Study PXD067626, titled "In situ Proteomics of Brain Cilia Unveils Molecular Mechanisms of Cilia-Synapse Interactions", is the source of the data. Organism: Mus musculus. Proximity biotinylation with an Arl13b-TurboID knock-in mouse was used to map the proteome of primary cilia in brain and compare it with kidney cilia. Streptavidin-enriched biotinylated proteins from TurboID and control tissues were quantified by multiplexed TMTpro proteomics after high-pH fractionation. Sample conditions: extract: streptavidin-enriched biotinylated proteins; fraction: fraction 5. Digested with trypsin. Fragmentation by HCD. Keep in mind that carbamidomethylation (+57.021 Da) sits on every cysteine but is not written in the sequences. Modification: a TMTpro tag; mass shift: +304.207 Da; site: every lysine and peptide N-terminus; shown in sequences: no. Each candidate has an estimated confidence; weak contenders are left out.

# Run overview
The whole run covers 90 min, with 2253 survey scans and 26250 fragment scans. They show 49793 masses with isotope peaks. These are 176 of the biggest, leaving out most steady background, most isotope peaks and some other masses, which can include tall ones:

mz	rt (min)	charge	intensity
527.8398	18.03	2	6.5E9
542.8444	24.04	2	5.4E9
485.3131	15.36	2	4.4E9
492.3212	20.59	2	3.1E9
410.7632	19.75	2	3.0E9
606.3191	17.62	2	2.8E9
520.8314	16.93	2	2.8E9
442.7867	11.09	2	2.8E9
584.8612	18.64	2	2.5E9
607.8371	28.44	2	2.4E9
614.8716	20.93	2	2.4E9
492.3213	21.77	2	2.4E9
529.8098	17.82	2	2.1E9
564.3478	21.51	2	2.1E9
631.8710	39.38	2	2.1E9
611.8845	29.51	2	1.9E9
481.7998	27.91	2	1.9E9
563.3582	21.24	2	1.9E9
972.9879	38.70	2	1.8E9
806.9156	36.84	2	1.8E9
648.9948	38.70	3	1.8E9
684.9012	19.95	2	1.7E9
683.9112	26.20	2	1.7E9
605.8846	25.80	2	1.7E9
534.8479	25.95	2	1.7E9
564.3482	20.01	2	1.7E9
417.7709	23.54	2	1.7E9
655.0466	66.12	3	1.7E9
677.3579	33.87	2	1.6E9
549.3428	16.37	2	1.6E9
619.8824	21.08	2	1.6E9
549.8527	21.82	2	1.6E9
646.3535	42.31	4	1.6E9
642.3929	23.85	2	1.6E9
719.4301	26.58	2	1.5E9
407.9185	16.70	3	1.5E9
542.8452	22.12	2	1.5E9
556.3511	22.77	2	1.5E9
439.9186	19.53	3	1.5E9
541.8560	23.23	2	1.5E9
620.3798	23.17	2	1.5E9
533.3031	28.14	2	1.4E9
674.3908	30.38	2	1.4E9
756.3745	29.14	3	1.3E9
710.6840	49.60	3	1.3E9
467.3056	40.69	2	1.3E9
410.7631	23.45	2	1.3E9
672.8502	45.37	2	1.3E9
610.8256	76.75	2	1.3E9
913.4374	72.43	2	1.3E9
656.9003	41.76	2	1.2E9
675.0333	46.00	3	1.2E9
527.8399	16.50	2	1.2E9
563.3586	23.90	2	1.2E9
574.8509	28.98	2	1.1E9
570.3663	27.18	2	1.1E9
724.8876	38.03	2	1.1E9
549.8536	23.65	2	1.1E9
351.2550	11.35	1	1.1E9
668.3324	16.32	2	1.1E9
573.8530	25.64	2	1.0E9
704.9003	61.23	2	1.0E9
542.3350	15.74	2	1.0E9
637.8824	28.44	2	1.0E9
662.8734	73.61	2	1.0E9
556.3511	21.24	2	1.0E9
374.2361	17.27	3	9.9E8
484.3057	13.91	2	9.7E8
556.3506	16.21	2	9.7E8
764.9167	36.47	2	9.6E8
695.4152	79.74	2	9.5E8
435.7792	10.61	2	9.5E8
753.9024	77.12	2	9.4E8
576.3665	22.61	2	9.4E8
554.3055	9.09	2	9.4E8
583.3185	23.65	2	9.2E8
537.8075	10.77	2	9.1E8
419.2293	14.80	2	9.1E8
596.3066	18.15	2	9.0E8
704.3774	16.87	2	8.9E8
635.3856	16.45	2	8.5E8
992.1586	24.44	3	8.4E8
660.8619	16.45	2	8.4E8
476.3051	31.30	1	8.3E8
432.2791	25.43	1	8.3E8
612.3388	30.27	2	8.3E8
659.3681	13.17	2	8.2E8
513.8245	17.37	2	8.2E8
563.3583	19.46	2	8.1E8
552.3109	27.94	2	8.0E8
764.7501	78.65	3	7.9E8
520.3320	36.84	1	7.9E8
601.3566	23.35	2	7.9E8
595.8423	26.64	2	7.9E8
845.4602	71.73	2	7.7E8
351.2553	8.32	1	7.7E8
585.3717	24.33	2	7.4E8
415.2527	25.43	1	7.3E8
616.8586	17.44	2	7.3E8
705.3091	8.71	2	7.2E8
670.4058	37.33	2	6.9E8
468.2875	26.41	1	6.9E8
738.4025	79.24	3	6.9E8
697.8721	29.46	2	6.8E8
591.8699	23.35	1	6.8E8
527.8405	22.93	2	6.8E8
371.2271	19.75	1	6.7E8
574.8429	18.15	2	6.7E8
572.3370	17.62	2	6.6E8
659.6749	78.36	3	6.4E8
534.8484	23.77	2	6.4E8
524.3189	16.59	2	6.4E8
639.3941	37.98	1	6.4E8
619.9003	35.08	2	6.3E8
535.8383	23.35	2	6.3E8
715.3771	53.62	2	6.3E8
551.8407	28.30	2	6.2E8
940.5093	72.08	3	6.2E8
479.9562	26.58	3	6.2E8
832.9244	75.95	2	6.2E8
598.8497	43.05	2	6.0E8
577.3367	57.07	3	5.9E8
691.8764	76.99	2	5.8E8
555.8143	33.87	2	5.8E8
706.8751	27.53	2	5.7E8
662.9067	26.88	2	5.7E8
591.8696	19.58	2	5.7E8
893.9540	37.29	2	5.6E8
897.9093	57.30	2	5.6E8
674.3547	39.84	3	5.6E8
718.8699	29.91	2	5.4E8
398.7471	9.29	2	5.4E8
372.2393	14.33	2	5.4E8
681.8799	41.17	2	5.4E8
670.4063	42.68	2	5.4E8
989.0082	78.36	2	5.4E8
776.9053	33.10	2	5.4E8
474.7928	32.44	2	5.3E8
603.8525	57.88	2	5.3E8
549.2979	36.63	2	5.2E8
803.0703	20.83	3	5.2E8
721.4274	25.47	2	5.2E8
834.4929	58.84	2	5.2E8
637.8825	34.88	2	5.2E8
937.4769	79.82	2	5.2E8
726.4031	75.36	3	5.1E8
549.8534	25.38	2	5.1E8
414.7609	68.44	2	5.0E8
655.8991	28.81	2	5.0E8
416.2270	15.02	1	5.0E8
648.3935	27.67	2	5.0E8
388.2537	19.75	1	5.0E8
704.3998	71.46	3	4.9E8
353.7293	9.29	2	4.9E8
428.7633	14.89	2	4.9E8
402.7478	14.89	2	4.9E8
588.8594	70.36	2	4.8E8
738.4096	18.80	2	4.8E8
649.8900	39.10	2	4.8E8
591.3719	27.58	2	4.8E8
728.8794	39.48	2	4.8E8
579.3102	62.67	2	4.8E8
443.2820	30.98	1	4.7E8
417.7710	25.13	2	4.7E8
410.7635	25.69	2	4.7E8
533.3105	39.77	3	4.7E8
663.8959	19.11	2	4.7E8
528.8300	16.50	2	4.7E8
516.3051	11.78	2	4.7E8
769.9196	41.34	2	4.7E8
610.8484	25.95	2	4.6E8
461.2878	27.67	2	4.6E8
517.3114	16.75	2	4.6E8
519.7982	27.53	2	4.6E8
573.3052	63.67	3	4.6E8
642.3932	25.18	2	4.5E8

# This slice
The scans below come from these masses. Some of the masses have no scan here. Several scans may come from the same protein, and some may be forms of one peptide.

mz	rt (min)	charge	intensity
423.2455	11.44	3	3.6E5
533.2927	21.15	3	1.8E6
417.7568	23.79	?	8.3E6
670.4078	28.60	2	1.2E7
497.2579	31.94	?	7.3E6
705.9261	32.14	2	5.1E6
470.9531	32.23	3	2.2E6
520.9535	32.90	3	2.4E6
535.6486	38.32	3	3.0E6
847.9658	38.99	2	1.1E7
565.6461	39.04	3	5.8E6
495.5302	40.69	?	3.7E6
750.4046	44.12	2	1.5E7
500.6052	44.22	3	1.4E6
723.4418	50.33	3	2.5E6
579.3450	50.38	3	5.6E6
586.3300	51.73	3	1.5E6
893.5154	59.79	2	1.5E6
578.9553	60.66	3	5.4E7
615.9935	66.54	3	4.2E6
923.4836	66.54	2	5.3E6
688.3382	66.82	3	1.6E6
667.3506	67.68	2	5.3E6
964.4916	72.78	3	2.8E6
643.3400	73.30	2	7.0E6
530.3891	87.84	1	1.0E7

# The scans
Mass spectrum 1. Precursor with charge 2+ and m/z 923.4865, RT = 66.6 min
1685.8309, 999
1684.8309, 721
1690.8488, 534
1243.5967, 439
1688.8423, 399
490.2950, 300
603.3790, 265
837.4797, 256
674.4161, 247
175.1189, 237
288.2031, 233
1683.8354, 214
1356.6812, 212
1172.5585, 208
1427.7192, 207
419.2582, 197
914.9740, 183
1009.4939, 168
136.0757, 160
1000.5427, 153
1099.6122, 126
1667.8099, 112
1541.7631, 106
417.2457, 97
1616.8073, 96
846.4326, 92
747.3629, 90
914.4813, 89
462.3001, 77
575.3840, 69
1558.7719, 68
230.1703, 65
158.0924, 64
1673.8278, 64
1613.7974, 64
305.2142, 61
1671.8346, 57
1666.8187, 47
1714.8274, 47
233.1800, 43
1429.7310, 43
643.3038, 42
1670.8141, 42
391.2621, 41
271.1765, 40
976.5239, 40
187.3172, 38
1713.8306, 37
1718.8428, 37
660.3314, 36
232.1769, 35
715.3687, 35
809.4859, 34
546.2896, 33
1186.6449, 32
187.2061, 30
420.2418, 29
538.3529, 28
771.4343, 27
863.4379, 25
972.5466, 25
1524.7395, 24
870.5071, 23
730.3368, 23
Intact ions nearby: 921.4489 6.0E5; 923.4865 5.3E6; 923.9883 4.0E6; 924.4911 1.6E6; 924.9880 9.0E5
First choice: NAIAYYVSNEELR
Estimated probability: 99%
Protein: Elongation factor 1-gamma (Eef1g, Q9D8N0)
Ions assigned: 1243.60 [y10] | 490.30 [b2] | 603.38 [b3] | 837.48 [b5] | 674.42 [b4] | 175.12 [y1] | 288.20 [y2] | 1356.68 [y11] | 1172.56 [y9] | 1427.72 [y12] | 419.26 [b1] | 914.97 [prec-NH3++] | 1009.49 [y8] | 136.08 [immonium Y] | 1000.54 [b6] | 1099.61 [b7] | 417.25 [y3] | 846.43 [y7] | 747.36 [y6] | 914.48 [prec-H2O++] | 462.30 [a2] | 575.38 [a3] | 1558.77 [b11] | 158.09 [y1-NH3] | 305.21 [intact tag] | 1429.73 [b10] | 643.30 [y5-NH3] | 391.26 [a1] | 271.18 [y2-NH3] | 660.33 [y5] | 809.49 [a5] | 546.29 [y4] | 1186.64 [b8] | 972.55 [a6] | 730.34 [y6-NH3]

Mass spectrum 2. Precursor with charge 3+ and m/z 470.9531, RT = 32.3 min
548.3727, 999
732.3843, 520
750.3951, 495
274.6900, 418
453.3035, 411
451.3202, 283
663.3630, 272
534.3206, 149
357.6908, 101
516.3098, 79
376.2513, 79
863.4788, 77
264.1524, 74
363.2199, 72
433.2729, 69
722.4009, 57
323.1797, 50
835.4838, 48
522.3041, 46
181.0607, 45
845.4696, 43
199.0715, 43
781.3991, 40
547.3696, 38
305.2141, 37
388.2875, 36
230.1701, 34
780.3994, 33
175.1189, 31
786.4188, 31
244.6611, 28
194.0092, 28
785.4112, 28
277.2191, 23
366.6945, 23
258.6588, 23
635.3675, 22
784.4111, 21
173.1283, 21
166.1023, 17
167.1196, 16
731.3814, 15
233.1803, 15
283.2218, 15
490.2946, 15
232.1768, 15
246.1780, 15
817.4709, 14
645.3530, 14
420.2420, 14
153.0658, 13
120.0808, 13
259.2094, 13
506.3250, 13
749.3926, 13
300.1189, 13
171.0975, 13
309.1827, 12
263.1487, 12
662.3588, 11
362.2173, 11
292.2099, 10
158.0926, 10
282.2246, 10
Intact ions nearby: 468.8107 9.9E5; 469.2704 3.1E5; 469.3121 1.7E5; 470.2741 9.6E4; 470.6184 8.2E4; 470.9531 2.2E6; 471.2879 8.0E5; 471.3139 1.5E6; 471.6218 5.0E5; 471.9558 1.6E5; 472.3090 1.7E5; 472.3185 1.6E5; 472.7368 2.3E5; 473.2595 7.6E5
First choice: AGTESLPK
Estimated probability: 99%
Protein: Small ribosomal subunit protein mS39 (Ptcd3, Q14C51)
Ions assigned: 548.37 [y2] | 732.38 [b5-H2O] | 750.40 [b5] | 274.69 [y2++] | 451.32 [y1] | 663.36 [b4] | 534.32 [b3] | 516.31 [b3-H2O] | 376.25 [b1] | 863.48 [b6] | 433.27 [b2] | 722.40 [a5] | 835.48 [a6] | 845.47 [b6-H2O] | 305.21 [intact tag] | 635.37 [a4] | 645.35 [b4-H2O] | 506.33 [a3]

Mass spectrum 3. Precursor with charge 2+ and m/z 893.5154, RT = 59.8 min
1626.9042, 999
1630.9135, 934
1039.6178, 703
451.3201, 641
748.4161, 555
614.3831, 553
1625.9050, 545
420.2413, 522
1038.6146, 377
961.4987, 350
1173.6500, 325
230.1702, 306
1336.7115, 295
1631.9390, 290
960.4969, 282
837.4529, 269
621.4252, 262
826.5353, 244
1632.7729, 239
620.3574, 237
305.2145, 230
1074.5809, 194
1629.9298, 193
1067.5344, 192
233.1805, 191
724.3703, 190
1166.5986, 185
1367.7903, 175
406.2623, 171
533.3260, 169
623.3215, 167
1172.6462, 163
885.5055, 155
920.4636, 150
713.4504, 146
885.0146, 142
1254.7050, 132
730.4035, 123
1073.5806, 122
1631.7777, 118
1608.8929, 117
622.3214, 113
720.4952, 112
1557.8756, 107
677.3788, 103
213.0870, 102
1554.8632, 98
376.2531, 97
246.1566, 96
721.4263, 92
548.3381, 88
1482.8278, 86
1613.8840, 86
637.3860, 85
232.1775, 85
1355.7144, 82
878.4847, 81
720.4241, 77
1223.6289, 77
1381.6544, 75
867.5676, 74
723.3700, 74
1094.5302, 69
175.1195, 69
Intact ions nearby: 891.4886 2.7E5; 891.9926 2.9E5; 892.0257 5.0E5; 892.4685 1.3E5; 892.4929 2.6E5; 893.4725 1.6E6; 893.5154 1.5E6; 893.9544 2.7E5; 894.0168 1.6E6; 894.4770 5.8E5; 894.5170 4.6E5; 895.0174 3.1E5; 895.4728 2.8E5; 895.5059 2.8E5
First choice: DLSQPDLVYK
Estimated probability: 99%
Protein: Proteasome adapter and scaffold protein ECM29 (Ecpas, Q6PDI5)
Ions assigned: 451.32 [y1] | 748.42 [b4] | 614.38 [y2] | 420.24 [b1] | 1038.61 [y6] | 960.50 [b6] | 826.54 [y4] | 620.36 [b3] | 305.21 [intact tag] | 533.33 [b2] | 1172.65 [b8] | 713.45 [y3] | 730.40 [b4-H2O] | 1073.58 [b7] | 720.42 [a4]

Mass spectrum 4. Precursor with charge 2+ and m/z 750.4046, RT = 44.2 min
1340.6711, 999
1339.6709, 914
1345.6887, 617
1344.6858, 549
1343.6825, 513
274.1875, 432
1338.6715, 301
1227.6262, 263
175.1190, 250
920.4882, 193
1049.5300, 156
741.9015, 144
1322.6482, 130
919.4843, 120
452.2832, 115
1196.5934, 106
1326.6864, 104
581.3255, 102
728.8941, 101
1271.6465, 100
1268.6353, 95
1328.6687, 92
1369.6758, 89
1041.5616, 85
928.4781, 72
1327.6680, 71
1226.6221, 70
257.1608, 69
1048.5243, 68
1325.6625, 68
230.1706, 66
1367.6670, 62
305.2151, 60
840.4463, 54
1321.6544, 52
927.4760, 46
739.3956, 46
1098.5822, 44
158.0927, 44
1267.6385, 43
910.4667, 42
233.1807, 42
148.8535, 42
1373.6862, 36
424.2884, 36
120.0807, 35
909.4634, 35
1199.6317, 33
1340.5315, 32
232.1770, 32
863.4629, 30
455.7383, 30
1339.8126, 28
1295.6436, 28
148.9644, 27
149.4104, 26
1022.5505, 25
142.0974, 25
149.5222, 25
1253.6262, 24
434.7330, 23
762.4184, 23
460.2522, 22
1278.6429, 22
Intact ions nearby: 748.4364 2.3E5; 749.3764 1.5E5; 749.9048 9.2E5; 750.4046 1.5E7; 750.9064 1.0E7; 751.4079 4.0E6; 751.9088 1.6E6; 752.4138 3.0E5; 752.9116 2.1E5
First choice: FEGTTSLGEVR
Estimated probability: 99%
Protein: Vacuolar protein sorting-associated protein 26B (Vps26b, Q8C0E2)
Ions assigned: 274.19 [y2] | 175.12 [y1] | 919.48 [y9] | 452.28 [b1] | 581.33 [b2] | 1226.62 [b9] | 257.16 [y2-NH3] | 1048.52 [y10] | 305.22 [intact tag] | 840.45 [b5] | 927.48 [b6] | 739.40 [b4] | 158.09 [y1-NH3] | 424.29 [a1] | 120.08 [immonium F] | 909.46 [b6-H2O] | 1022.55 [b7-H2O] | 460.25 [y4]

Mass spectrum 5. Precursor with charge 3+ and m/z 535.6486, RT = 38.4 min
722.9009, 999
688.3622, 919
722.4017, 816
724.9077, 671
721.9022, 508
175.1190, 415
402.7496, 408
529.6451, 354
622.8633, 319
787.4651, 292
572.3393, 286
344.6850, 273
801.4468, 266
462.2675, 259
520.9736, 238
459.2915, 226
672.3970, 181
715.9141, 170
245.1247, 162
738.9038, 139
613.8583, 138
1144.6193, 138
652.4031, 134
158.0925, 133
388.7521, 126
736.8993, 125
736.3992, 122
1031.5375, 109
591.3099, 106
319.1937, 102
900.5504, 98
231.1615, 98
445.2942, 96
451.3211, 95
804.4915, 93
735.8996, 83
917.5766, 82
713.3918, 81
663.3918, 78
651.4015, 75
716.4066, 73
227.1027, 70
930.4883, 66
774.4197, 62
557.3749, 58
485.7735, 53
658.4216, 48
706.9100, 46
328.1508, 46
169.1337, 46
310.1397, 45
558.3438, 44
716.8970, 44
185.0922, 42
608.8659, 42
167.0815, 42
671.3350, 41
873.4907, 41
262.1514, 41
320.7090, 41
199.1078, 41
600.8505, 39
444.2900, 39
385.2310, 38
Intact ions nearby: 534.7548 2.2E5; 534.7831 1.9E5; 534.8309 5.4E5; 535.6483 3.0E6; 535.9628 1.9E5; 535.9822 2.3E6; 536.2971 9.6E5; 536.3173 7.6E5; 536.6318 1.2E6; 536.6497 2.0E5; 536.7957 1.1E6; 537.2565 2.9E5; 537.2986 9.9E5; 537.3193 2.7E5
First choice: RITEIPETVSR
Estimated probability: 99%
Protein: Metabotropic glycine receptor (Gpr158, Q8C419)
Ions assigned: 688.36 [y6] | 175.12 [y1] | 402.75 [b4++] | 529.65 [prec-H2O+++] | 622.86 [b8++] | 787.47 [b4-NH3] | 572.34 [b7++] | 344.69 [y6++] | 801.45 [y7] | 462.27 [y4] | 459.29 [b5++] | 672.40 [b9++] | 715.91 [b10++] | 245.12 [y2-NH3] | 613.86 [b8-H2O++] | 1144.62 [y10] | 158.09 [y1-NH3] | 1031.54 [y9] | 591.31 [y5] | 900.55 [b5-NH3] | 231.16 [b1++] | 804.49 [b4] | 917.58 [b5] | 663.39 [b9-H2O++] | 227.10 [PE internal] | 930.49 [y8] | 557.37 [b2-NH3] | 658.42 [b3-NH3] | 706.91 [b10-H2O++] | 328.15 [PET internal] | 310.14 [PET-H2O internal] | 671.34 [y6-NH3] | 262.15 [y2] | 199.11 [PE-CO internal]

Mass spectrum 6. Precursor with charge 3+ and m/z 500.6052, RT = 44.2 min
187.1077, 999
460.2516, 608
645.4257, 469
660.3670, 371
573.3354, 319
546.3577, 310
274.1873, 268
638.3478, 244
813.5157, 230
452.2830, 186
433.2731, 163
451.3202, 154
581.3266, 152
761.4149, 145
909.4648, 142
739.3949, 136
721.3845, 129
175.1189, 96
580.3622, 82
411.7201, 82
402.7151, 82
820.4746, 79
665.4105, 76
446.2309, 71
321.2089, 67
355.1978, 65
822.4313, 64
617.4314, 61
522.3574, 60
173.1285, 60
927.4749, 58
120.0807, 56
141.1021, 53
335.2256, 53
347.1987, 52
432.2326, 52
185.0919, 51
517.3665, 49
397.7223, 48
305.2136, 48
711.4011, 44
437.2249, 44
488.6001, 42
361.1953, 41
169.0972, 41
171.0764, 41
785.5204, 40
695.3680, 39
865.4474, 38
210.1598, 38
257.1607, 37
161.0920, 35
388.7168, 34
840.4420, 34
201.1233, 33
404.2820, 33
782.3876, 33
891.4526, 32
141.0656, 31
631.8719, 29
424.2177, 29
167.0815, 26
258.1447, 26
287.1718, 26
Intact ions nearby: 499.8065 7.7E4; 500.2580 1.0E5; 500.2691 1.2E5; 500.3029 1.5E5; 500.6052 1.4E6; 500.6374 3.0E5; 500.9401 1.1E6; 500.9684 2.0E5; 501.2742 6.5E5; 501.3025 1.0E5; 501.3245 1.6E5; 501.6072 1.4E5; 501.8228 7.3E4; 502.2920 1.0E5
The same neutral mass as scan 4, at another charge and at about the same time. Shared peaks include that scan's b1, b2, b4, b5, b6, y1, y2 and y4.
First choice: FEGTTSLGEVR
Estimated probability: 99%
Protein: Vacuolar protein sorting-associated protein 26B (Vps26b, Q8C0E2)
Ions assigned: 460.25 [y4] | 660.37 [y6] | 573.34 [y5] | 274.19 [y2] | 638.35 [b3] | 452.28 [b1] | 581.33 [b2] | 761.41 [y7] | 909.46 [b6-H2O] | 739.39 [b4] | 721.38 [b4-H2O] | 175.12 [y1] | 822.43 [b5-H2O] | 173.13 [SL-CO internal] | 927.47 [b6] | 120.08 [immonium F] | 305.21 [intact tag] | 711.40 [a4] | 257.16 [y2-NH3] | 840.44 [b5] | 201.12 [SL internal] | 258.14 [SLG internal] | 287.17 [y5++]

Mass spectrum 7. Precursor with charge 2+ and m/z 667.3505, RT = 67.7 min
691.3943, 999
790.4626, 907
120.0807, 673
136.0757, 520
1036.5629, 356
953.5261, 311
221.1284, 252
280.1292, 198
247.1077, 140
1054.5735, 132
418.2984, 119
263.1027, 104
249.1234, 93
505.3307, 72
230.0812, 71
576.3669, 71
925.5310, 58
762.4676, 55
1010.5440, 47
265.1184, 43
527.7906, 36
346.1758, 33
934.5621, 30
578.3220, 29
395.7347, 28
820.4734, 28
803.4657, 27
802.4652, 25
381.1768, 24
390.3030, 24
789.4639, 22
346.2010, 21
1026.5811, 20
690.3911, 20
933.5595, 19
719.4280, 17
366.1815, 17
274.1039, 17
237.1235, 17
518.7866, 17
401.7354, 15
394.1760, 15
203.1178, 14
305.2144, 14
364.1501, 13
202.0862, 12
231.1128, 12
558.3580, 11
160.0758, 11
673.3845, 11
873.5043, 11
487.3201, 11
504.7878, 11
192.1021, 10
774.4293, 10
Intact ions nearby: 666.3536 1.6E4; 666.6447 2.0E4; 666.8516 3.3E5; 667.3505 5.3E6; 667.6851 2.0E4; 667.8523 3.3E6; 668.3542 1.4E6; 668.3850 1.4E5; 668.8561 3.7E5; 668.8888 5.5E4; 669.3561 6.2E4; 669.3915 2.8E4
First choice: LSADVYTFN
Estimated probability: 99%
Protein: Small ribosomal subunit protein mS39 (Ptcd3, Q14C51)
Ions assigned: 691.39 [b4] | 790.46 [b5] | 120.08 [immonium F] | 136.08 [immonium Y] | 1036.56 [b7-H2O] | 953.53 [b6] | 221.13 [TF-CO internal] | 280.13 [y2] | 247.11 [YT-H2O internal] | 1054.57 [b7] | 418.30 [b1] | 263.10 [y2-NH3] | 249.12 [TF internal] | 505.33 [b2] | 576.37 [b3] | 925.53 [a6] | 762.47 [a5] | 265.12 [YT internal] | 381.18 [y3] | 390.30 [a1] | 1026.58 [a7] | 274.10 [SAD internal] | 237.12 [YT-CO internal] | 305.21 [intact tag] | 364.15 [y3-NH3] | 231.11 [TF-H2O internal] | 558.36 [b3-H2O] | 673.38 [b4-H2O] | 487.32 [b2-H2O]

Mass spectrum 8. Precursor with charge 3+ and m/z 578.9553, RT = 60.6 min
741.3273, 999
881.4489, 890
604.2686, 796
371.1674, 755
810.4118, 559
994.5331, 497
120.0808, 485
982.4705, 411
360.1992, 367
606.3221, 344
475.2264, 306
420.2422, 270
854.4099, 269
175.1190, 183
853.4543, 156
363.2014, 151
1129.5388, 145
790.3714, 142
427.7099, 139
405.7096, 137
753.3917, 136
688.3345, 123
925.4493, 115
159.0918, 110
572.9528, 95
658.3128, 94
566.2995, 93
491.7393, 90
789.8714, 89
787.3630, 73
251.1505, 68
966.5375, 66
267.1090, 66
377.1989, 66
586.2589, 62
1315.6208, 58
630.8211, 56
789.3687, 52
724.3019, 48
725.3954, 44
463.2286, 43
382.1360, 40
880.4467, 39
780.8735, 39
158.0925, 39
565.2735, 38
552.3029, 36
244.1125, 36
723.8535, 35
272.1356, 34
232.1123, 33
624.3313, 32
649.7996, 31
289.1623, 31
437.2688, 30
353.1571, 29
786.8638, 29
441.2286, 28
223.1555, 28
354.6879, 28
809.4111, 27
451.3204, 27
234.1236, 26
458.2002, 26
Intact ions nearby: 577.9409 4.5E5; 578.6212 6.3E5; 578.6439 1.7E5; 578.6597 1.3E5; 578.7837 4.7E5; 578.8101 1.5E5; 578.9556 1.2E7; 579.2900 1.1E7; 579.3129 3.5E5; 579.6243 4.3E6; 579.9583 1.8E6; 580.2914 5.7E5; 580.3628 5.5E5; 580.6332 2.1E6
First choice: DWFGALHEDANR
Estimated probability: 99%
Protein: Testican-1 (Spock1, Q62288)
Ions assigned: 741.33 [y6] | 881.45 [b5] | 604.27 [y5] | 371.17 [y6++] | 810.41 [b4] | 994.53 [b6] | 120.08 [immonium F] | 982.47 [y9] | 360.20 [y3] | 606.32 [b2] | 475.23 [y4] | 420.24 [b1] | 854.41 [y7] | 175.12 [y1] | 853.45 [a5] | 1129.54 [y10] | 427.71 [y7++] | 753.39 [b3] | 688.33 [b9++] | 925.45 [y8] | 159.09 [immonium W] | 572.95 [prec-H2O+++] | 658.31 [y11++] | 566.30 [b7++] | 491.74 [y9++] | 251.15 [LH internal] | 966.54 [a6] | 267.11 [HE internal] | 586.26 [y5-H2O] | 1315.62 [y11] | 630.82 [b8++] | 724.30 [y6-NH3] | 725.40 [a3] | 463.23 [y8++] | 382.14 [HED internal] | 780.87 [b11++] | 158.09 [y1-NH3] | 565.27 [y10++] | 723.85 [b10++] | 272.14 [y2-NH3] | 649.80 [y11-NH3++] | 289.16 [y2] | 223.16 [LH-CO internal] | 458.20 [y4-NH3]

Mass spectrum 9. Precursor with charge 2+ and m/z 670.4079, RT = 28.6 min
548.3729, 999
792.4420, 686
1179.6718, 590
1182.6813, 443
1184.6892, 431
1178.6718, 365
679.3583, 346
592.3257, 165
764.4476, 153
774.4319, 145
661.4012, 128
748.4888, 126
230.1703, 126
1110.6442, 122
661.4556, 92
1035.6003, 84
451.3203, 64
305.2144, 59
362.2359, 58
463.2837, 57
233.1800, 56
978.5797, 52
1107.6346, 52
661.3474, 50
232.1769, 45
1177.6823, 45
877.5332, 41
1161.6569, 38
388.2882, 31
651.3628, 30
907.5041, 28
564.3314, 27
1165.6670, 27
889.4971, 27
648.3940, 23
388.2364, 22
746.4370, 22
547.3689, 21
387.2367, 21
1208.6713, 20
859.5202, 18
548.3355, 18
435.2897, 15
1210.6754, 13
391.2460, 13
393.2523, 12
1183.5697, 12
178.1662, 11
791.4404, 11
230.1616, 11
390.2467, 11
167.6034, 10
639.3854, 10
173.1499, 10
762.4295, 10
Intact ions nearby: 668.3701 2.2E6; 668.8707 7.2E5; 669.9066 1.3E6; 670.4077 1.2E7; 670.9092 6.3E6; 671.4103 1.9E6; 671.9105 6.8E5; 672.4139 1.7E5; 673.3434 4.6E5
Relative to scan 2, this peptide measures about 71.04 Da lighter. The peaks in common include scan 2's y1 and y2. Moved by the same mass: that scan's b2 to 362.24 (b1 here), b3 to 463.28 (b2 here), b4 to 592.33 (b3 here), b5 to 679.36 (b4 here), b6 to 792.44 (b5 here).
First choice: GTESLPK
Estimated probability: 99%
Protein: Small ribosomal subunit protein mS39 (Ptcd3, Q14C51)
Ions assigned: 548.37 [y2] | 792.44 [b5] | 679.36 [b4] | 592.33 [b3] | 764.45 [a5] | 774.43 [b5-H2O] | 661.40 [prec-H2O++] | 748.49 [y4] | 661.46 [y3] | 451.32 [y1] | 305.21 [intact tag] | 362.24 [b1] | 463.28 [b2] | 978.58 [y6] | 661.35 [b4-H2O] | 877.53 [y5] | 651.36 [a4] | 564.33 [a3] | 889.50 [b6] | 859.52 [y5-H2O] | 435.29 [a2]

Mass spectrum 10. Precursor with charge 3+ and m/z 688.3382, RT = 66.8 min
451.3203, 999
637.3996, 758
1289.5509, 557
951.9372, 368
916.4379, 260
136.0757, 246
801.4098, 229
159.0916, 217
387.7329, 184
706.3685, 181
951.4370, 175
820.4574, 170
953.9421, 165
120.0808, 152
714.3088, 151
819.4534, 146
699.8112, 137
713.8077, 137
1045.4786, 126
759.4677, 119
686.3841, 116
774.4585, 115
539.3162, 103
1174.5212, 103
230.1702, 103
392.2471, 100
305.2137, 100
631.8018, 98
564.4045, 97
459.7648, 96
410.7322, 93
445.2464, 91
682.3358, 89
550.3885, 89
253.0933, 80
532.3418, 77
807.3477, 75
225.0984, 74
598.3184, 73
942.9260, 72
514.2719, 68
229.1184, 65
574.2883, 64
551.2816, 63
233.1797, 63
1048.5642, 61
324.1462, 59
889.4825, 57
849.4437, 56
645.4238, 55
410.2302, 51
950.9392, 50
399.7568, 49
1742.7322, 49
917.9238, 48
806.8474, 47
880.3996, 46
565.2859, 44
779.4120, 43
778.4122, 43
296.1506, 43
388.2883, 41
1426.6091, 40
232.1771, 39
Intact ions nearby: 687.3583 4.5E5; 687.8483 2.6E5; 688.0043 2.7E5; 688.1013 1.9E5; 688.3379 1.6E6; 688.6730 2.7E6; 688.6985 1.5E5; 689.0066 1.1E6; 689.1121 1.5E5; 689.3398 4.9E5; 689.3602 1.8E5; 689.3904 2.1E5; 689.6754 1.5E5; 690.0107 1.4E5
First choice: SFFDDEEDHWK
Estimated probability: 99%
Protein: Kinesin-like protein KIF3B (Kif3b, Q61771)
Ions assigned: 451.32 [y1] | 637.40 [y2] | 1289.55 [b8] | 916.44 [b5] | 801.41 [b4] | 159.09 [immonium W] | 387.73 [y3++] | 120.08 [immonium F] | 714.31 [b9++ M+1] | 713.81 [b9++] | 1045.48 [b6] | 686.38 [b3] | 774.46 [y3] | 539.32 [b2] | 1174.52 [b7] | 392.25 [b1] | 305.21 [intact tag] | 631.80 [y7++] | 445.25 [y4++] | 682.34 [prec-H2O+++] | 253.09 [DH internal] | 807.35 [b10++ M+1] | 225.10 [DH-CO internal] | 574.29 [y6++] | 324.15 [HW internal] | 889.48 [y4] | 806.85 [b10++] | 565.29 [y6-H2O++] | 296.15 [HW-CO internal] | 1426.61 [b9]

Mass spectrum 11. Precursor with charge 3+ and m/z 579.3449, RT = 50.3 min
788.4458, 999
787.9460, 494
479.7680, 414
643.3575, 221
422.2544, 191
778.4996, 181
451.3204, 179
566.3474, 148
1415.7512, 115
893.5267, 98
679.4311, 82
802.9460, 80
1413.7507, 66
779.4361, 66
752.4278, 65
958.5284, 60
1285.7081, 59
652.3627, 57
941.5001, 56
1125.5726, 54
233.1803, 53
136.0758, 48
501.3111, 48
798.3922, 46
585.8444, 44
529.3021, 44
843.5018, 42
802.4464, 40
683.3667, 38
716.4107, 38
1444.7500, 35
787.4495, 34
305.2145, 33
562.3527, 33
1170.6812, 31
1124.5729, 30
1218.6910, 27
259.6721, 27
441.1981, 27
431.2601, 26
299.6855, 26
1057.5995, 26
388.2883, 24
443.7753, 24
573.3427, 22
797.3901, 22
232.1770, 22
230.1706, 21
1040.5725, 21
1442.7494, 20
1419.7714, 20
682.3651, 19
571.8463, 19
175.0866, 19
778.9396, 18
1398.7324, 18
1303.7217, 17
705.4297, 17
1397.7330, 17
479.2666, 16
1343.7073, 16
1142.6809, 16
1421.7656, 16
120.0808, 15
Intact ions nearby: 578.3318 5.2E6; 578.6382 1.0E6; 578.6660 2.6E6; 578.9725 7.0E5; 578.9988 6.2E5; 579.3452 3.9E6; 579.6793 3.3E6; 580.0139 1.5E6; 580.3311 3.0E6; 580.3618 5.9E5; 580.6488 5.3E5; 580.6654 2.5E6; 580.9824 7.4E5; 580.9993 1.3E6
First choice: GRPLDDVIDK
Estimated probability: 99%
Protein: Proteasome adapter and scaffold protein ECM29 (Ecpas, Q6PDI5)
Ions assigned: 479.77 [b6++] | 643.36 [b9++] | 422.25 [b5++] | 778.50 [y4] | 451.32 [y1] | 566.35 [y2] | 893.53 [y5] | 679.43 [y3] | 958.53 [b6] | 1285.71 [b9] | 941.50 [b6-NH3] | 501.31 [b2-NH3] | 585.84 [b8++] | 529.30 [b7++] | 843.50 [b5] | 305.21 [intact tag] | 1170.68 [b8] | 1218.69 [y8] | 259.67 [b2++] | 441.20 [PLDD internal] | 299.69 [b3-NH3++] | 1057.60 [b7] | 573.34 [prec-H2O+++] | 1040.57 [b7-NH3] | 1142.68 [a8]

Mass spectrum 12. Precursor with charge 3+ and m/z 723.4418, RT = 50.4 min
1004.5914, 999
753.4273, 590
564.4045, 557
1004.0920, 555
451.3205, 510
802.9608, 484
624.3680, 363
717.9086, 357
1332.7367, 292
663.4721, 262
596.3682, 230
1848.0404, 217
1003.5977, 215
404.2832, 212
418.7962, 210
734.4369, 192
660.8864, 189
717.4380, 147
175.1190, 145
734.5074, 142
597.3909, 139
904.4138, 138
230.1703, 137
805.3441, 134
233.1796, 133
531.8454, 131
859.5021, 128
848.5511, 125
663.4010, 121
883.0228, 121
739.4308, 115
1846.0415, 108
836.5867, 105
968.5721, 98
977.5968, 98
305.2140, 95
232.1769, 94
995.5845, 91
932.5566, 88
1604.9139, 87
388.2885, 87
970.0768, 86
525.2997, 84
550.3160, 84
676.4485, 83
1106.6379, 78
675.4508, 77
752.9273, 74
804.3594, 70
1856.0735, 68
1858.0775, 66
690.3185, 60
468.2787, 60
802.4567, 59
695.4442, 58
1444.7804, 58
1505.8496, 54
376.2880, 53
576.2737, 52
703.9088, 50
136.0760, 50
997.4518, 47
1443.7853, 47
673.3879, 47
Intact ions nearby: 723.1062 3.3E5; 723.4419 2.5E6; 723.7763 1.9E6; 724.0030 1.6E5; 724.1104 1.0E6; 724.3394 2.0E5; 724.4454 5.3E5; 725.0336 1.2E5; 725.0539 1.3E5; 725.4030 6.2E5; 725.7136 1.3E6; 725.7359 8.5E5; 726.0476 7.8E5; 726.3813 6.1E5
First choice: VKPEEENAVLK
Estimated probability: 99%
Protein: Anaphase-promoting complex subunit 1 (Anapc1, P53995)
Ions assigned: 753.43 [b8++] | 564.40 [y2] | 451.32 [y1] | 802.96 [b9++] | 717.91 [b7++] | 1332.74 [y9] | 663.47 [y3] | 596.37 [b5++] | 404.28 [b1] | 418.80 [b2++] | 660.89 [b6++] | 717.44 [prec-H2O+++] | 734.51 [y4] | 531.85 [b4++] | 859.50 [b10++] | 848.55 [y5] | 883.02 [y10++] | 836.59 [b2] | 977.60 [y6] | 305.21 [intact tag] | 1604.91 [b9] | 1106.64 [y7] | 1505.85 [b8] | 376.29 [a1]

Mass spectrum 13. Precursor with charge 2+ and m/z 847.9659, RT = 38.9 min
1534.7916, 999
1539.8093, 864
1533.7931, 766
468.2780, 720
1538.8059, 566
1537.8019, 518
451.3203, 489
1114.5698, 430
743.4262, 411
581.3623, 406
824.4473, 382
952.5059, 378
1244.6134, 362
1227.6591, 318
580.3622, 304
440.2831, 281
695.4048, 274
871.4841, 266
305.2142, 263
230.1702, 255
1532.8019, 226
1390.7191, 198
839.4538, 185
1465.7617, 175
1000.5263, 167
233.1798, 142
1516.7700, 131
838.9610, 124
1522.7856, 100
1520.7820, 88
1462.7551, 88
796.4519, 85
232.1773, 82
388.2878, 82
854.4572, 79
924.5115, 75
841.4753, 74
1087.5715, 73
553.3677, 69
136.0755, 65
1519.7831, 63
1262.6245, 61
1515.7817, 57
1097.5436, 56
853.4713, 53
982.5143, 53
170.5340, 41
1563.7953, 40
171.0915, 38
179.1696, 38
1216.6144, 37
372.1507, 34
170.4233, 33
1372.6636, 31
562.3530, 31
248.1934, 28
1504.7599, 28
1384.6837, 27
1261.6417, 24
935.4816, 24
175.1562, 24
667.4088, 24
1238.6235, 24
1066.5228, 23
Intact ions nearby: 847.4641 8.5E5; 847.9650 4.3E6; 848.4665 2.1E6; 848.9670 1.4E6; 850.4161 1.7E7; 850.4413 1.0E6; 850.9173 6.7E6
First choice: YINEQYEK
Estimated probability: 99%
Protein: Neuronal-specific septin-3 (Septin3, Q9Z1S5)
Ions assigned: 468.28 [b1] | 451.32 [y1] | 1114.57 [y6] | 743.43 [y3] | 581.36 [b2] | 824.45 [b4] | 952.51 [b5] | 1244.61 [b7] | 1227.66 [y7] | 580.36 [y2] | 440.28 [a1] | 695.40 [b3] | 871.48 [y4] | 305.21 [intact tag] | 839.45 [prec-NH3++] | 1000.53 [y5] | 838.96 [prec-H2O++] | 796.45 [a4] | 854.46 [y4-NH3] | 924.51 [a5] | 553.37 [a2] | 136.08 [immonium Y] | 853.47 [y4-H2O] | 982.51 [y5-H2O] | 1216.61 [a7] | 372.15 [NEQ internal] | 562.35 [y2-H2O] | 935.48 [b5-NH3] | 667.41 [a3]

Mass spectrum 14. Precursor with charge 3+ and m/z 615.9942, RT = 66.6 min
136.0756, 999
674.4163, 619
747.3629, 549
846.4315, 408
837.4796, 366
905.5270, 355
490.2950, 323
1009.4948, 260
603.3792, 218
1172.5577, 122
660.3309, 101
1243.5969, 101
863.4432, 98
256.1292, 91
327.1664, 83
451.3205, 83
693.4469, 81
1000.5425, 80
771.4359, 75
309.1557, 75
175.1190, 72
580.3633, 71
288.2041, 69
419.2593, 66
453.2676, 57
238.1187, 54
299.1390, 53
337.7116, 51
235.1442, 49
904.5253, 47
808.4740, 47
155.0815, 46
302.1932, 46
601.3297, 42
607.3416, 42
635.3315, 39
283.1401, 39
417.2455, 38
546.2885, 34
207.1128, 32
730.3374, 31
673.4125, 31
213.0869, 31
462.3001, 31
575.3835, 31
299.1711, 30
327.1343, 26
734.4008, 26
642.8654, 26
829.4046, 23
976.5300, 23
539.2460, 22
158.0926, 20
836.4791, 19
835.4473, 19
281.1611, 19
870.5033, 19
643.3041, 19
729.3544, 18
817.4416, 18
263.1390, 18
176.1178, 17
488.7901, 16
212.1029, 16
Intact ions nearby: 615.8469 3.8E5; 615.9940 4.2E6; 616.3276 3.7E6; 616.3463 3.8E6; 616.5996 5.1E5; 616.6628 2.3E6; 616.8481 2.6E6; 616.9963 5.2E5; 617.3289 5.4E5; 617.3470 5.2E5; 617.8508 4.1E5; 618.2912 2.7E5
The same neutral mass as scan 1, at another charge and at about the same time. Shared peaks include that scan's y3, y4, y5, y6, y7, y8, y9 and y10.
First choice: NAIAYYVSNEELR
Estimated probability: 99%
Protein: Elongation factor 1-gamma (Eef1g, Q9D8N0)
Ions assigned: 136.08 [immonium Y] | 674.42 [b4] | 747.36 [y6] | 846.43 [y7] | 837.48 [b5] | 490.30 [b2] | 1009.49 [y8] | 603.38 [b3] | 1172.56 [y9] | 660.33 [y5] | 1243.60 [y10] | 1000.54 [b6] | 175.12 [y1] | 288.20 [y2] | 419.26 [b1] | 299.14 [YY-CO internal] | 235.14 [YV-CO internal] | 417.25 [y3] | 546.29 [y4] | 730.34 [y6-NH3] | 462.30 [a2] | 575.38 [a3] | 327.13 [YY internal] | 829.40 [y7-NH3] | 158.09 [y1-NH3] | 643.30 [y5-NH3] | 729.35 [y6-H2O] | 263.14 [YV internal]

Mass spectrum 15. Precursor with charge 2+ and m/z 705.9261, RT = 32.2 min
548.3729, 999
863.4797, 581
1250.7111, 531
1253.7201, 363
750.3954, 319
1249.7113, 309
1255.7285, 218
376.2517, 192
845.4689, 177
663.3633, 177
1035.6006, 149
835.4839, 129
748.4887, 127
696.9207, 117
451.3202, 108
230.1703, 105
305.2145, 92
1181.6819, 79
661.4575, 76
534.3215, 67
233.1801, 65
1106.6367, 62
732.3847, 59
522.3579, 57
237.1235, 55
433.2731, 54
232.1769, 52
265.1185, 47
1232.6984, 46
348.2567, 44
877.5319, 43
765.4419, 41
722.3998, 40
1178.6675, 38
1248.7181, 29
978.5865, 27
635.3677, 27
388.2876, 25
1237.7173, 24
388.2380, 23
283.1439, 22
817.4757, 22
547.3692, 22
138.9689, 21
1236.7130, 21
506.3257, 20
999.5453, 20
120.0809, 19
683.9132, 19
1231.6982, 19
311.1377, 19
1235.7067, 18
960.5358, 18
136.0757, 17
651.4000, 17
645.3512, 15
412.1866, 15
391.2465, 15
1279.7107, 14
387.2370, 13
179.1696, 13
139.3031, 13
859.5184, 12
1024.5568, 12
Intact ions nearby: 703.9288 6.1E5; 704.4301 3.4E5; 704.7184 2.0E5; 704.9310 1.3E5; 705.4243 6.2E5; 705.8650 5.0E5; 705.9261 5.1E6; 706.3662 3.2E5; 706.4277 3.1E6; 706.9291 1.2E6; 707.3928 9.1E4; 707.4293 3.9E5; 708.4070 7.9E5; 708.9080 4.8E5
Same neutral mass as scan 2, at another charge and at about the same time. Shared peaks include scan 2's b1, b2, b3, b4, b5, b6, y1 and y2.
First choice: AGTESLPK
Estimated probability: 99%
Protein: Small ribosomal subunit protein mS39 (Ptcd3, Q14C51)
Ions assigned: 548.37 [y2] | 863.48 [b6] | 750.40 [b5] | 376.25 [b1] | 845.47 [b6-H2O] | 663.36 [b4] | 1035.60 [y7] | 835.48 [a6] | 748.49 [y4] | 696.92 [prec-H2O++] | 451.32 [y1] | 305.21 [intact tag] | 661.46 [y3] | 534.32 [b3] | 732.38 [b5-H2O] | 433.27 [b2] | 348.26 [a1] | 877.53 [y5] | 722.40 [a5] | 978.59 [y6] | 635.37 [a4] | 506.33 [a3] | 960.54 [b7] | 645.35 [b4-H2O] | 859.52 [y5-H2O]

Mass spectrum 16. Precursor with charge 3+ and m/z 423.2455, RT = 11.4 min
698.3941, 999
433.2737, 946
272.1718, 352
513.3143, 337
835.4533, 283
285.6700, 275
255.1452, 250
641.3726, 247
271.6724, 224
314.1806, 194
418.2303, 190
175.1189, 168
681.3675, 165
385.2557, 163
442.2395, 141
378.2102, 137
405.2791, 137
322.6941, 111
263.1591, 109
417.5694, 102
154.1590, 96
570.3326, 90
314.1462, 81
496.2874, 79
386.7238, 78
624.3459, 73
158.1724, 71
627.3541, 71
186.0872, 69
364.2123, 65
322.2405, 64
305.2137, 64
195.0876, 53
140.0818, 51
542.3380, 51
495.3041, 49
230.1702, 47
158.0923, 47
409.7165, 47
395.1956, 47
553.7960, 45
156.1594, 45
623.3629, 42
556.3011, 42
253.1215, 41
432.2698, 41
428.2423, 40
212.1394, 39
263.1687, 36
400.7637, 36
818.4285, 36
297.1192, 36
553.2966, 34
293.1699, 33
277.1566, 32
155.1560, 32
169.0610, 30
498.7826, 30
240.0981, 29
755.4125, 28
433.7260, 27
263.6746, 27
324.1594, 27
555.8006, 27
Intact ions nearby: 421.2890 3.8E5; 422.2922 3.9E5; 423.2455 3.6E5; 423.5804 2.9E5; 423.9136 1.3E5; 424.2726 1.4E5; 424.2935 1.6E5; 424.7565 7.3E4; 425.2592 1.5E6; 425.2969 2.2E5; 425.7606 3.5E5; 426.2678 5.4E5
First choice: QHGQQLPR
Estimated probability: 99%
Protein: Metabotropic glycine receptor (Gpr158, Q8C419)
Ions assigned: 698.39 [y6] | 433.27 [b1] | 272.17 [y2] | 513.31 [y4] | 835.45 [y7] | 285.67 [b2++] | 255.15 [y2-NH3] | 641.37 [y5] | 314.18 [b3++] | 418.23 [y7++] | 175.12 [y1] | 681.37 [y6-NH3] | 385.26 [y3] | 442.24 [b5++] | 378.21 [b4++] | 405.28 [a1] | 417.57 [prec-NH3+++] | 570.33 [b2] | 314.15 [GQQ internal] | 496.29 [y4-NH3] | 624.35 [y5-NH3] | 627.35 [b3] | 186.09 [GQ internal] | 305.21 [intact tag] | 195.09 [HG internal] | 542.34 [a2] | 495.30 [y4-H2O] | 158.09 [y1-NH3] | 409.72 [y7-NH3++] | 818.43 [y7-NH3] | 277.16 [b2-NH3++] | 498.78 [b6++] | 755.41 [b4] | 433.73 [b5-NH3++]

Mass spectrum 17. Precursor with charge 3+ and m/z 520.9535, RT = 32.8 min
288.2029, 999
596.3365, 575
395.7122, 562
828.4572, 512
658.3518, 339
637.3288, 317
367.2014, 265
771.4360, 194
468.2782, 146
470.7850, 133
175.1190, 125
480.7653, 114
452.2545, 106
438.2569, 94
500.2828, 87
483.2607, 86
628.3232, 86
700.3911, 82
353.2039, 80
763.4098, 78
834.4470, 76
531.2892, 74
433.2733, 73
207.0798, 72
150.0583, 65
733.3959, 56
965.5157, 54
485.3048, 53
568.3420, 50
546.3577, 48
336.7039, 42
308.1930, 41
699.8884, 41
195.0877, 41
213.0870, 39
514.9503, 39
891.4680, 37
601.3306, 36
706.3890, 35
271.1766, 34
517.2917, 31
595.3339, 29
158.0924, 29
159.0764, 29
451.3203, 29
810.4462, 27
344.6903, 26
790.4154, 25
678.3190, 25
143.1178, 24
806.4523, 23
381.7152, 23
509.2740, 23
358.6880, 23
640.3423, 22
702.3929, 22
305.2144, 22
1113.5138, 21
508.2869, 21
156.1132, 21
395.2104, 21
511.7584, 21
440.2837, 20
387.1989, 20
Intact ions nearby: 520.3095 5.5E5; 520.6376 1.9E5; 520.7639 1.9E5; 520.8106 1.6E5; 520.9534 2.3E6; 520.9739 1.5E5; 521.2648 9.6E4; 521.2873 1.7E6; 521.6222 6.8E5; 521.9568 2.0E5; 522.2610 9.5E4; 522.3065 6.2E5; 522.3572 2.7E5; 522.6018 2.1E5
First choice: YQHGLGTPDLR
Estimated probability: 99%
Protein: UV radiation resistance-associated protein (Uvrag, Q8K245)
Ions assigned: 288.20 [y2] | 596.34 [b2] | 395.71 [b4++] | 828.46 [y8] | 658.35 [y6] | 637.33 [b9++] | 367.20 [b3++] | 771.44 [y7] | 468.28 [b1] | 175.12 [y1] | 480.77 [b6++] | 452.25 [b5++] | 500.28 [y4] | 483.26 [y9++] | 628.32 [b9-H2O++] | 531.29 [b7++] | 733.40 [b3] | 965.52 [y9] | 568.34 [a2] | 195.09 [HG internal] | 213.09 [PD internal] | 514.95 [prec-H2O+++] | 601.33 [y5] | 271.18 [y2-NH3] | 158.09 [y1-NH3] | 159.08 [GT internal] | 810.45 [y8-H2O] | 790.42 [b4] | 358.69 [b3-NH3++] | 640.34 [y6-H2O] | 305.21 [intact tag] | 440.28 [a1] | 387.20 [b4-NH3++]

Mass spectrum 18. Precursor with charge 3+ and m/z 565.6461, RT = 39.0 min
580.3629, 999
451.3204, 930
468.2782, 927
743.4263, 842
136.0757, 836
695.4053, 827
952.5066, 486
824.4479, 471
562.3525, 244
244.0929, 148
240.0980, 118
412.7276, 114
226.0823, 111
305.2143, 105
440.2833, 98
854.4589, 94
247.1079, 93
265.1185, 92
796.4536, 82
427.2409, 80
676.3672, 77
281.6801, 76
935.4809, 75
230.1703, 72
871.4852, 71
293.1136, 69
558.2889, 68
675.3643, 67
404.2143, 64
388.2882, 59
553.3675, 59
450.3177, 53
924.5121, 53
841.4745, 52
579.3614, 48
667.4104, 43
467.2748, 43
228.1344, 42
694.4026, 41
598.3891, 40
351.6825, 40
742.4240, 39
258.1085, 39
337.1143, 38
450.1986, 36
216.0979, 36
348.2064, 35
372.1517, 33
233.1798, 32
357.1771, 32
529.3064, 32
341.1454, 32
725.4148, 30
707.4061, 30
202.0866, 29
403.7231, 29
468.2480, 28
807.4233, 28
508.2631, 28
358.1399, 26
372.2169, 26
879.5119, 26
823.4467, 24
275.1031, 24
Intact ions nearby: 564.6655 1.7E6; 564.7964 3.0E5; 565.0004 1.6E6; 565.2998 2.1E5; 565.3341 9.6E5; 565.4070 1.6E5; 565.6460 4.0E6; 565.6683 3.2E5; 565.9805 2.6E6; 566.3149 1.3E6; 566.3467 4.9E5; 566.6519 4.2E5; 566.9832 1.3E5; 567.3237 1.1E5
The same neutral mass as scan 13, in a different charge state and at about the same time. Recurring here: scan 13's b1, b3, b4, b5, y1, y2, y3 and y4.
First choice: YINEQYEK
Estimated probability: 99%
Protein: Neuronal-specific septin-3 (Septin3, Q9Z1S5)
Ions assigned: 580.36 [y2] | 451.32 [y1] | 468.28 [b1] | 743.43 [y3] | 136.08 [immonium Y] | 695.41 [b3] | 952.51 [b5] | 824.45 [b4] | 562.35 [y2-H2O] | 244.09 [NE internal] | 240.10 [EQ-H2O internal] | 226.08 [NE-H2O internal] | 305.21 [intact tag] | 440.28 [a1] | 854.46 [y4-NH3] | 265.12 [YE-CO internal] | 796.45 [a4] | 427.24 [y4-H2O++] | 281.68 [y2-H2O++] | 935.48 [b5-NH3] | 871.49 [y4] | 293.11 [YE internal] | 553.37 [a2] | 924.51 [a5] | 667.41 [a3] | 228.13 [IN internal] | 258.11 [EQ internal] | 216.10 [NE-CO internal] | 372.15 [NEQ internal] | 357.18 [INE internal] | 725.41 [y3-H2O] | 807.42 [b4-NH3] | 372.22 [y3++] | 275.10 [YE-H2O internal]

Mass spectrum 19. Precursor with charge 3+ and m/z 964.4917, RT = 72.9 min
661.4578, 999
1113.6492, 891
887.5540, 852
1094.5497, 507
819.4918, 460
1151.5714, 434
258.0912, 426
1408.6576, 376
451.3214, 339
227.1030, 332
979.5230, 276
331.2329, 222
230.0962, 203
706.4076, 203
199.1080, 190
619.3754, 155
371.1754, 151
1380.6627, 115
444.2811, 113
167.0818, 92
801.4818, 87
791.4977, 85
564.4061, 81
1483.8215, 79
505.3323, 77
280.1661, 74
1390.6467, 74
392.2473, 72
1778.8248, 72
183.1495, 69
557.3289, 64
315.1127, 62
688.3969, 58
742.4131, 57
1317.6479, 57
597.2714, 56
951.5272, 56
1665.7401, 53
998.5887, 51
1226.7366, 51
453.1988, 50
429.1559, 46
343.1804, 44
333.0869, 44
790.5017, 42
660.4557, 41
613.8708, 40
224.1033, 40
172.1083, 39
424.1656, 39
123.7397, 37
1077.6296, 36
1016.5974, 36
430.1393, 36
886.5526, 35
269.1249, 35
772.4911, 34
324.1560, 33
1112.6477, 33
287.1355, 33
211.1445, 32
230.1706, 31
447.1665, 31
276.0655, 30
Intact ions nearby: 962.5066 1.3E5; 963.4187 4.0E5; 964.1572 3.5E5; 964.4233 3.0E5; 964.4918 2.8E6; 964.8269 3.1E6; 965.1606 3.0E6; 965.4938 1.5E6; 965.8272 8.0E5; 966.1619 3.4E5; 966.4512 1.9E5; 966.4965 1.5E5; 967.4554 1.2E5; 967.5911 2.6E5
First choice: SLNSLCDGPCPCLPEPEPLK
Estimated probability: 99%
Protein: Testican-1 (Spock1, Q62288)
Ions assigned: 661.46 [y3] | 1113.65 [y7] | 887.55 [y5] | 1094.55 [b7] | 819.49 [b5] | 1151.57 [b8] | 258.09 [PC internal] | 1408.66 [b10] | 451.32 [y1] | 227.10 [PE internal] | 979.52 [b6] | 331.23 [y3++] | 230.10 [PC-CO internal] | 706.41 [b4] | 199.11 [PE-CO internal] | 619.38 [b3] | 371.18 [PCL internal] | 1380.66 [a10] | 444.28 [y5++] | 801.48 [b5-H2O] | 791.50 [a5] | 564.41 [y2] | 1483.82 [y10] | 505.33 [b2] | 1390.65 [b10-H2O] | 392.25 [b1] | 1778.82 [b13] | 183.15 [LP-CO internal] | 557.33 [y7++] | 315.11 [GPC internal] | 688.40 [b4-H2O] | 742.41 [y10++] | 597.27 [PCLPE internal] | 951.53 [a6] | 1665.74 [b12] | 998.59 [y6-H2O] | 1226.74 [y8] | 453.20 [PEPE internal] | 333.09 [CDG internal] | 790.50 [y4] | 613.87 [y8++] | 1016.60 [y6] | 430.14 [CDGP internal] | 772.49 [y4-H2O] | 324.16 [PEP internal] | 211.14 [LP internal] | 276.07 [CD internal]

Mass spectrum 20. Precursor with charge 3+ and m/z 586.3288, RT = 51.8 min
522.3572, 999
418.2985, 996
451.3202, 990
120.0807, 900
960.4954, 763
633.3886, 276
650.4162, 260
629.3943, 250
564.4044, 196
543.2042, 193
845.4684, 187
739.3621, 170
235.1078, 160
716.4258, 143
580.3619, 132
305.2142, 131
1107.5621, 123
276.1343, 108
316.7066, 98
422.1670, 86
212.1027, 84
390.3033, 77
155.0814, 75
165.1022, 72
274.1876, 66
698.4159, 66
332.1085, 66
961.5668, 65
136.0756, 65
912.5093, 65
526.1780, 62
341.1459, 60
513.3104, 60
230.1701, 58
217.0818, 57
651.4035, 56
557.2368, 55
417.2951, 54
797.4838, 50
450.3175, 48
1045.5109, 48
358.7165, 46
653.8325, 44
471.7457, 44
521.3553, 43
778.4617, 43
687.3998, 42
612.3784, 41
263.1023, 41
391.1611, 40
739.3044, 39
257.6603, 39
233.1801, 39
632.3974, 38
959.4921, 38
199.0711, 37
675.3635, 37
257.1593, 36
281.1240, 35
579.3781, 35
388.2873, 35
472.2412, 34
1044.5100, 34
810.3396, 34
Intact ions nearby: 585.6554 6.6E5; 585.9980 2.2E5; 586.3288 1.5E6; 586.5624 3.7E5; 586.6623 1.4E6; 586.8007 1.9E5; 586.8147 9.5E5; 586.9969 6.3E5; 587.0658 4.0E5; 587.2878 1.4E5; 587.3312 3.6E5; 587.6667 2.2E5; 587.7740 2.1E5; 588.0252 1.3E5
First choice: LPNSEDFQAK
Estimated probability: 99%
Protein: UV radiation resistance-associated protein (Uvrag, Q8K245)
Ions assigned: 522.36 [y2] | 418.30 [b1] | 451.32 [y1] | 120.08 [immonium F] | 960.50 [b6] | 633.39 [y3-NH3] | 650.42 [y3] | 629.39 [b3] | 543.20 [PNSED internal] | 845.47 [b5] | 235.11 [DF-CO internal] | 716.43 [b4] | 305.21 [intact tag] | 1107.56 [b7] | 276.13 [FQ internal] | 212.10 [PN internal] | 390.30 [a1] | 698.42 [b4-H2O] | 332.11 [SED internal] | 912.51 [y5] | 217.08 [SE internal] | 797.48 [y4] | 263.10 [DF internal] | 391.16 [DFQ internal] | 199.07 [SE-H2O internal]

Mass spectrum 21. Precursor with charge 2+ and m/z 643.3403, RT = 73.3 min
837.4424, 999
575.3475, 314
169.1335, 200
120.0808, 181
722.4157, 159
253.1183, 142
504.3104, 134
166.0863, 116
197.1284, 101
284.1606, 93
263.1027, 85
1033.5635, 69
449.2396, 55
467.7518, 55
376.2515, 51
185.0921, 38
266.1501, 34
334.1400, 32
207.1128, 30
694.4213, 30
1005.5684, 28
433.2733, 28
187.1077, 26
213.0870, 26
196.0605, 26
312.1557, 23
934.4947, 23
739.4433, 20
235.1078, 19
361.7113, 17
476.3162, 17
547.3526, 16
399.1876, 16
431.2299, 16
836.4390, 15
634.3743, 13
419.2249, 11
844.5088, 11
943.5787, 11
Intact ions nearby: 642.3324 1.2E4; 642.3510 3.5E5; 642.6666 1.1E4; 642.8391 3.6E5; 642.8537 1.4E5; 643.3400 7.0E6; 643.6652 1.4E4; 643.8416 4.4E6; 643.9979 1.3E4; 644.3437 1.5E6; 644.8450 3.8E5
First choice: AGAAFDPVSF
Estimated probability: 99%
Protein: Synaptogyrin-3 (Syngr3, Q8R191)
Ions assigned: 837.44 [b6] | 575.35 [b4] | 169.13 [PV-CO internal] | 120.08 [immonium F] | 722.42 [b5] | 253.12 [y2] | 504.31 [b3] | 166.09 [y1] | 197.13 [PV internal] | 284.16 [PVS internal] | 263.10 [FD internal] | 1033.56 [b8] | 449.24 [y4] | 376.25 [b1] | 185.09 [DP-CO internal] | 266.15 [PVS-H2O internal] | 334.14 [AFD internal] | 694.42 [a5] | 1005.57 [a8] | 433.27 [b2] | 187.11 [VS internal] | 213.09 [DP internal] | 312.16 [DPV internal] | 934.49 [b7] | 235.11 [y2-H2O] | 476.32 [a3] | 547.35 [a4] | 399.19 [DPVS internal] | 431.23 [y4-H2O]

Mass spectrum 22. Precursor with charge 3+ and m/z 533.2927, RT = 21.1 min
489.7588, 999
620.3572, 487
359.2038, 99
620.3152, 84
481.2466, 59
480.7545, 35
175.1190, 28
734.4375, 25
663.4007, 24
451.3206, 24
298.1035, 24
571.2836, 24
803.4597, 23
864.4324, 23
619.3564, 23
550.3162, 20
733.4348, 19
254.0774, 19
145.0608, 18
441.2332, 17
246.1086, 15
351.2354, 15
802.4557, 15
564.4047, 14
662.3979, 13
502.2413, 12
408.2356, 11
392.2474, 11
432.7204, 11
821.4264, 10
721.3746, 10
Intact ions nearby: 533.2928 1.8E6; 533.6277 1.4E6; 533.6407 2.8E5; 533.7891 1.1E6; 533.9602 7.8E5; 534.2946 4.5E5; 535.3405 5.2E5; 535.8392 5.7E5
First choice: SLDPPGRPDSPR
Estimated probability: 99%
Protein: Metabotropic glycine receptor (Gpr158, Q8C419)
Ions assigned: 489.76 [y9++] | 620.36 [b3] | 359.20 [y3] | 620.32 [PPGRPD internal] | 481.25 [y9-NH3++] | 480.75 [y9-H2O++] | 175.12 [y1] | 571.28 [y5] | 864.43 [y8-NH3] | 441.23 [y8++] | 408.24 [PPGR internal] | 392.25 [b1] | 432.72 [y8-NH3++]

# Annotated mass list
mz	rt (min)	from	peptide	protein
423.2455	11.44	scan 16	QHGQQLPR	Gpr158
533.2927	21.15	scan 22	SLDPPGRPDSPR	Gpr158
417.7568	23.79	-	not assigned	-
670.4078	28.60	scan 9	GTESLPK	Ptcd3
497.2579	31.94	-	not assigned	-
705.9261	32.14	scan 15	AGTESLPK	Ptcd3
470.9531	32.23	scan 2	AGTESLPK	Ptcd3
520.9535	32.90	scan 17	YQHGLGTPDLR	Uvrag
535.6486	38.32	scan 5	RITEIPETVSR	Gpr158
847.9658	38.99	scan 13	YINEQYEK	Septin3
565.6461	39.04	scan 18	YINEQYEK	Septin3
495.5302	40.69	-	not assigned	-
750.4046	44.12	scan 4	FEGTTSLGEVR	Vps26b
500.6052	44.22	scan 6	FEGTTSLGEVR	Vps26b
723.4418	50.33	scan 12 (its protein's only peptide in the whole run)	VKPEEENAVLK	Anapc1 (rests on one peptide)
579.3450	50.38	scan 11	GRPLDDVIDK	Ecpas
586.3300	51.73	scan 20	LPNSEDFQAK	Uvrag
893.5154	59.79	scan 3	DLSQPDLVYK	Ecpas
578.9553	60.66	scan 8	DWFGALHEDANR	Spock1
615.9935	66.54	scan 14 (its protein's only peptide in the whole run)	NAIAYYVSNEELR	Eef1g (rests on one peptide)
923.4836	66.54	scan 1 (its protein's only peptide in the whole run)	NAIAYYVSNEELR	Eef1g (rests on one peptide)
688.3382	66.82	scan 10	SFFDDEEDHWK	Kif3b
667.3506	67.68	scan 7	LSADVYTFN	Ptcd3
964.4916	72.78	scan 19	SLNSLCDGPCPCLPEPEPLK	Spock1
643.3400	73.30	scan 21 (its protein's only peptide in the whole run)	AGAAFDPVSF	Syngr3 (rests on one peptide)
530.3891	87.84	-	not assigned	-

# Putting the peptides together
- Scans 2, 7, 9 and 15: 3 peptides of Small ribosomal subunit protein mS39 (Ptcd3, Q14C51). These scans cover residues 39-46 and 286-294 of its 685 residues.
- Scans 3 and 11: 2 peptides of Proteasome adapter and scaffold protein ECM29 (Ecpas, Q6PDI5). These scans cover residues 1070-1079 and 1187-1196 of its 1840 residues.
- Scans 5, 16 and 22: 3 peptides of Metabotropic glycine receptor (Gpr158, Q8C419). These scans cover residues 25-36, 44-51 and 757-767 of its 1200 residues.
- Scans 8 and 19: 2 peptides of Testican-1 (Spock1, Q62288). These scans cover residues 174-193 and 215-226 of its 442 residues.
- Scans 17 and 20: 2 peptides of UV radiation resistance-associated protein (Uvrag, Q8K245). These scans cover residues 345-354 and 437-447 of its 698 residues.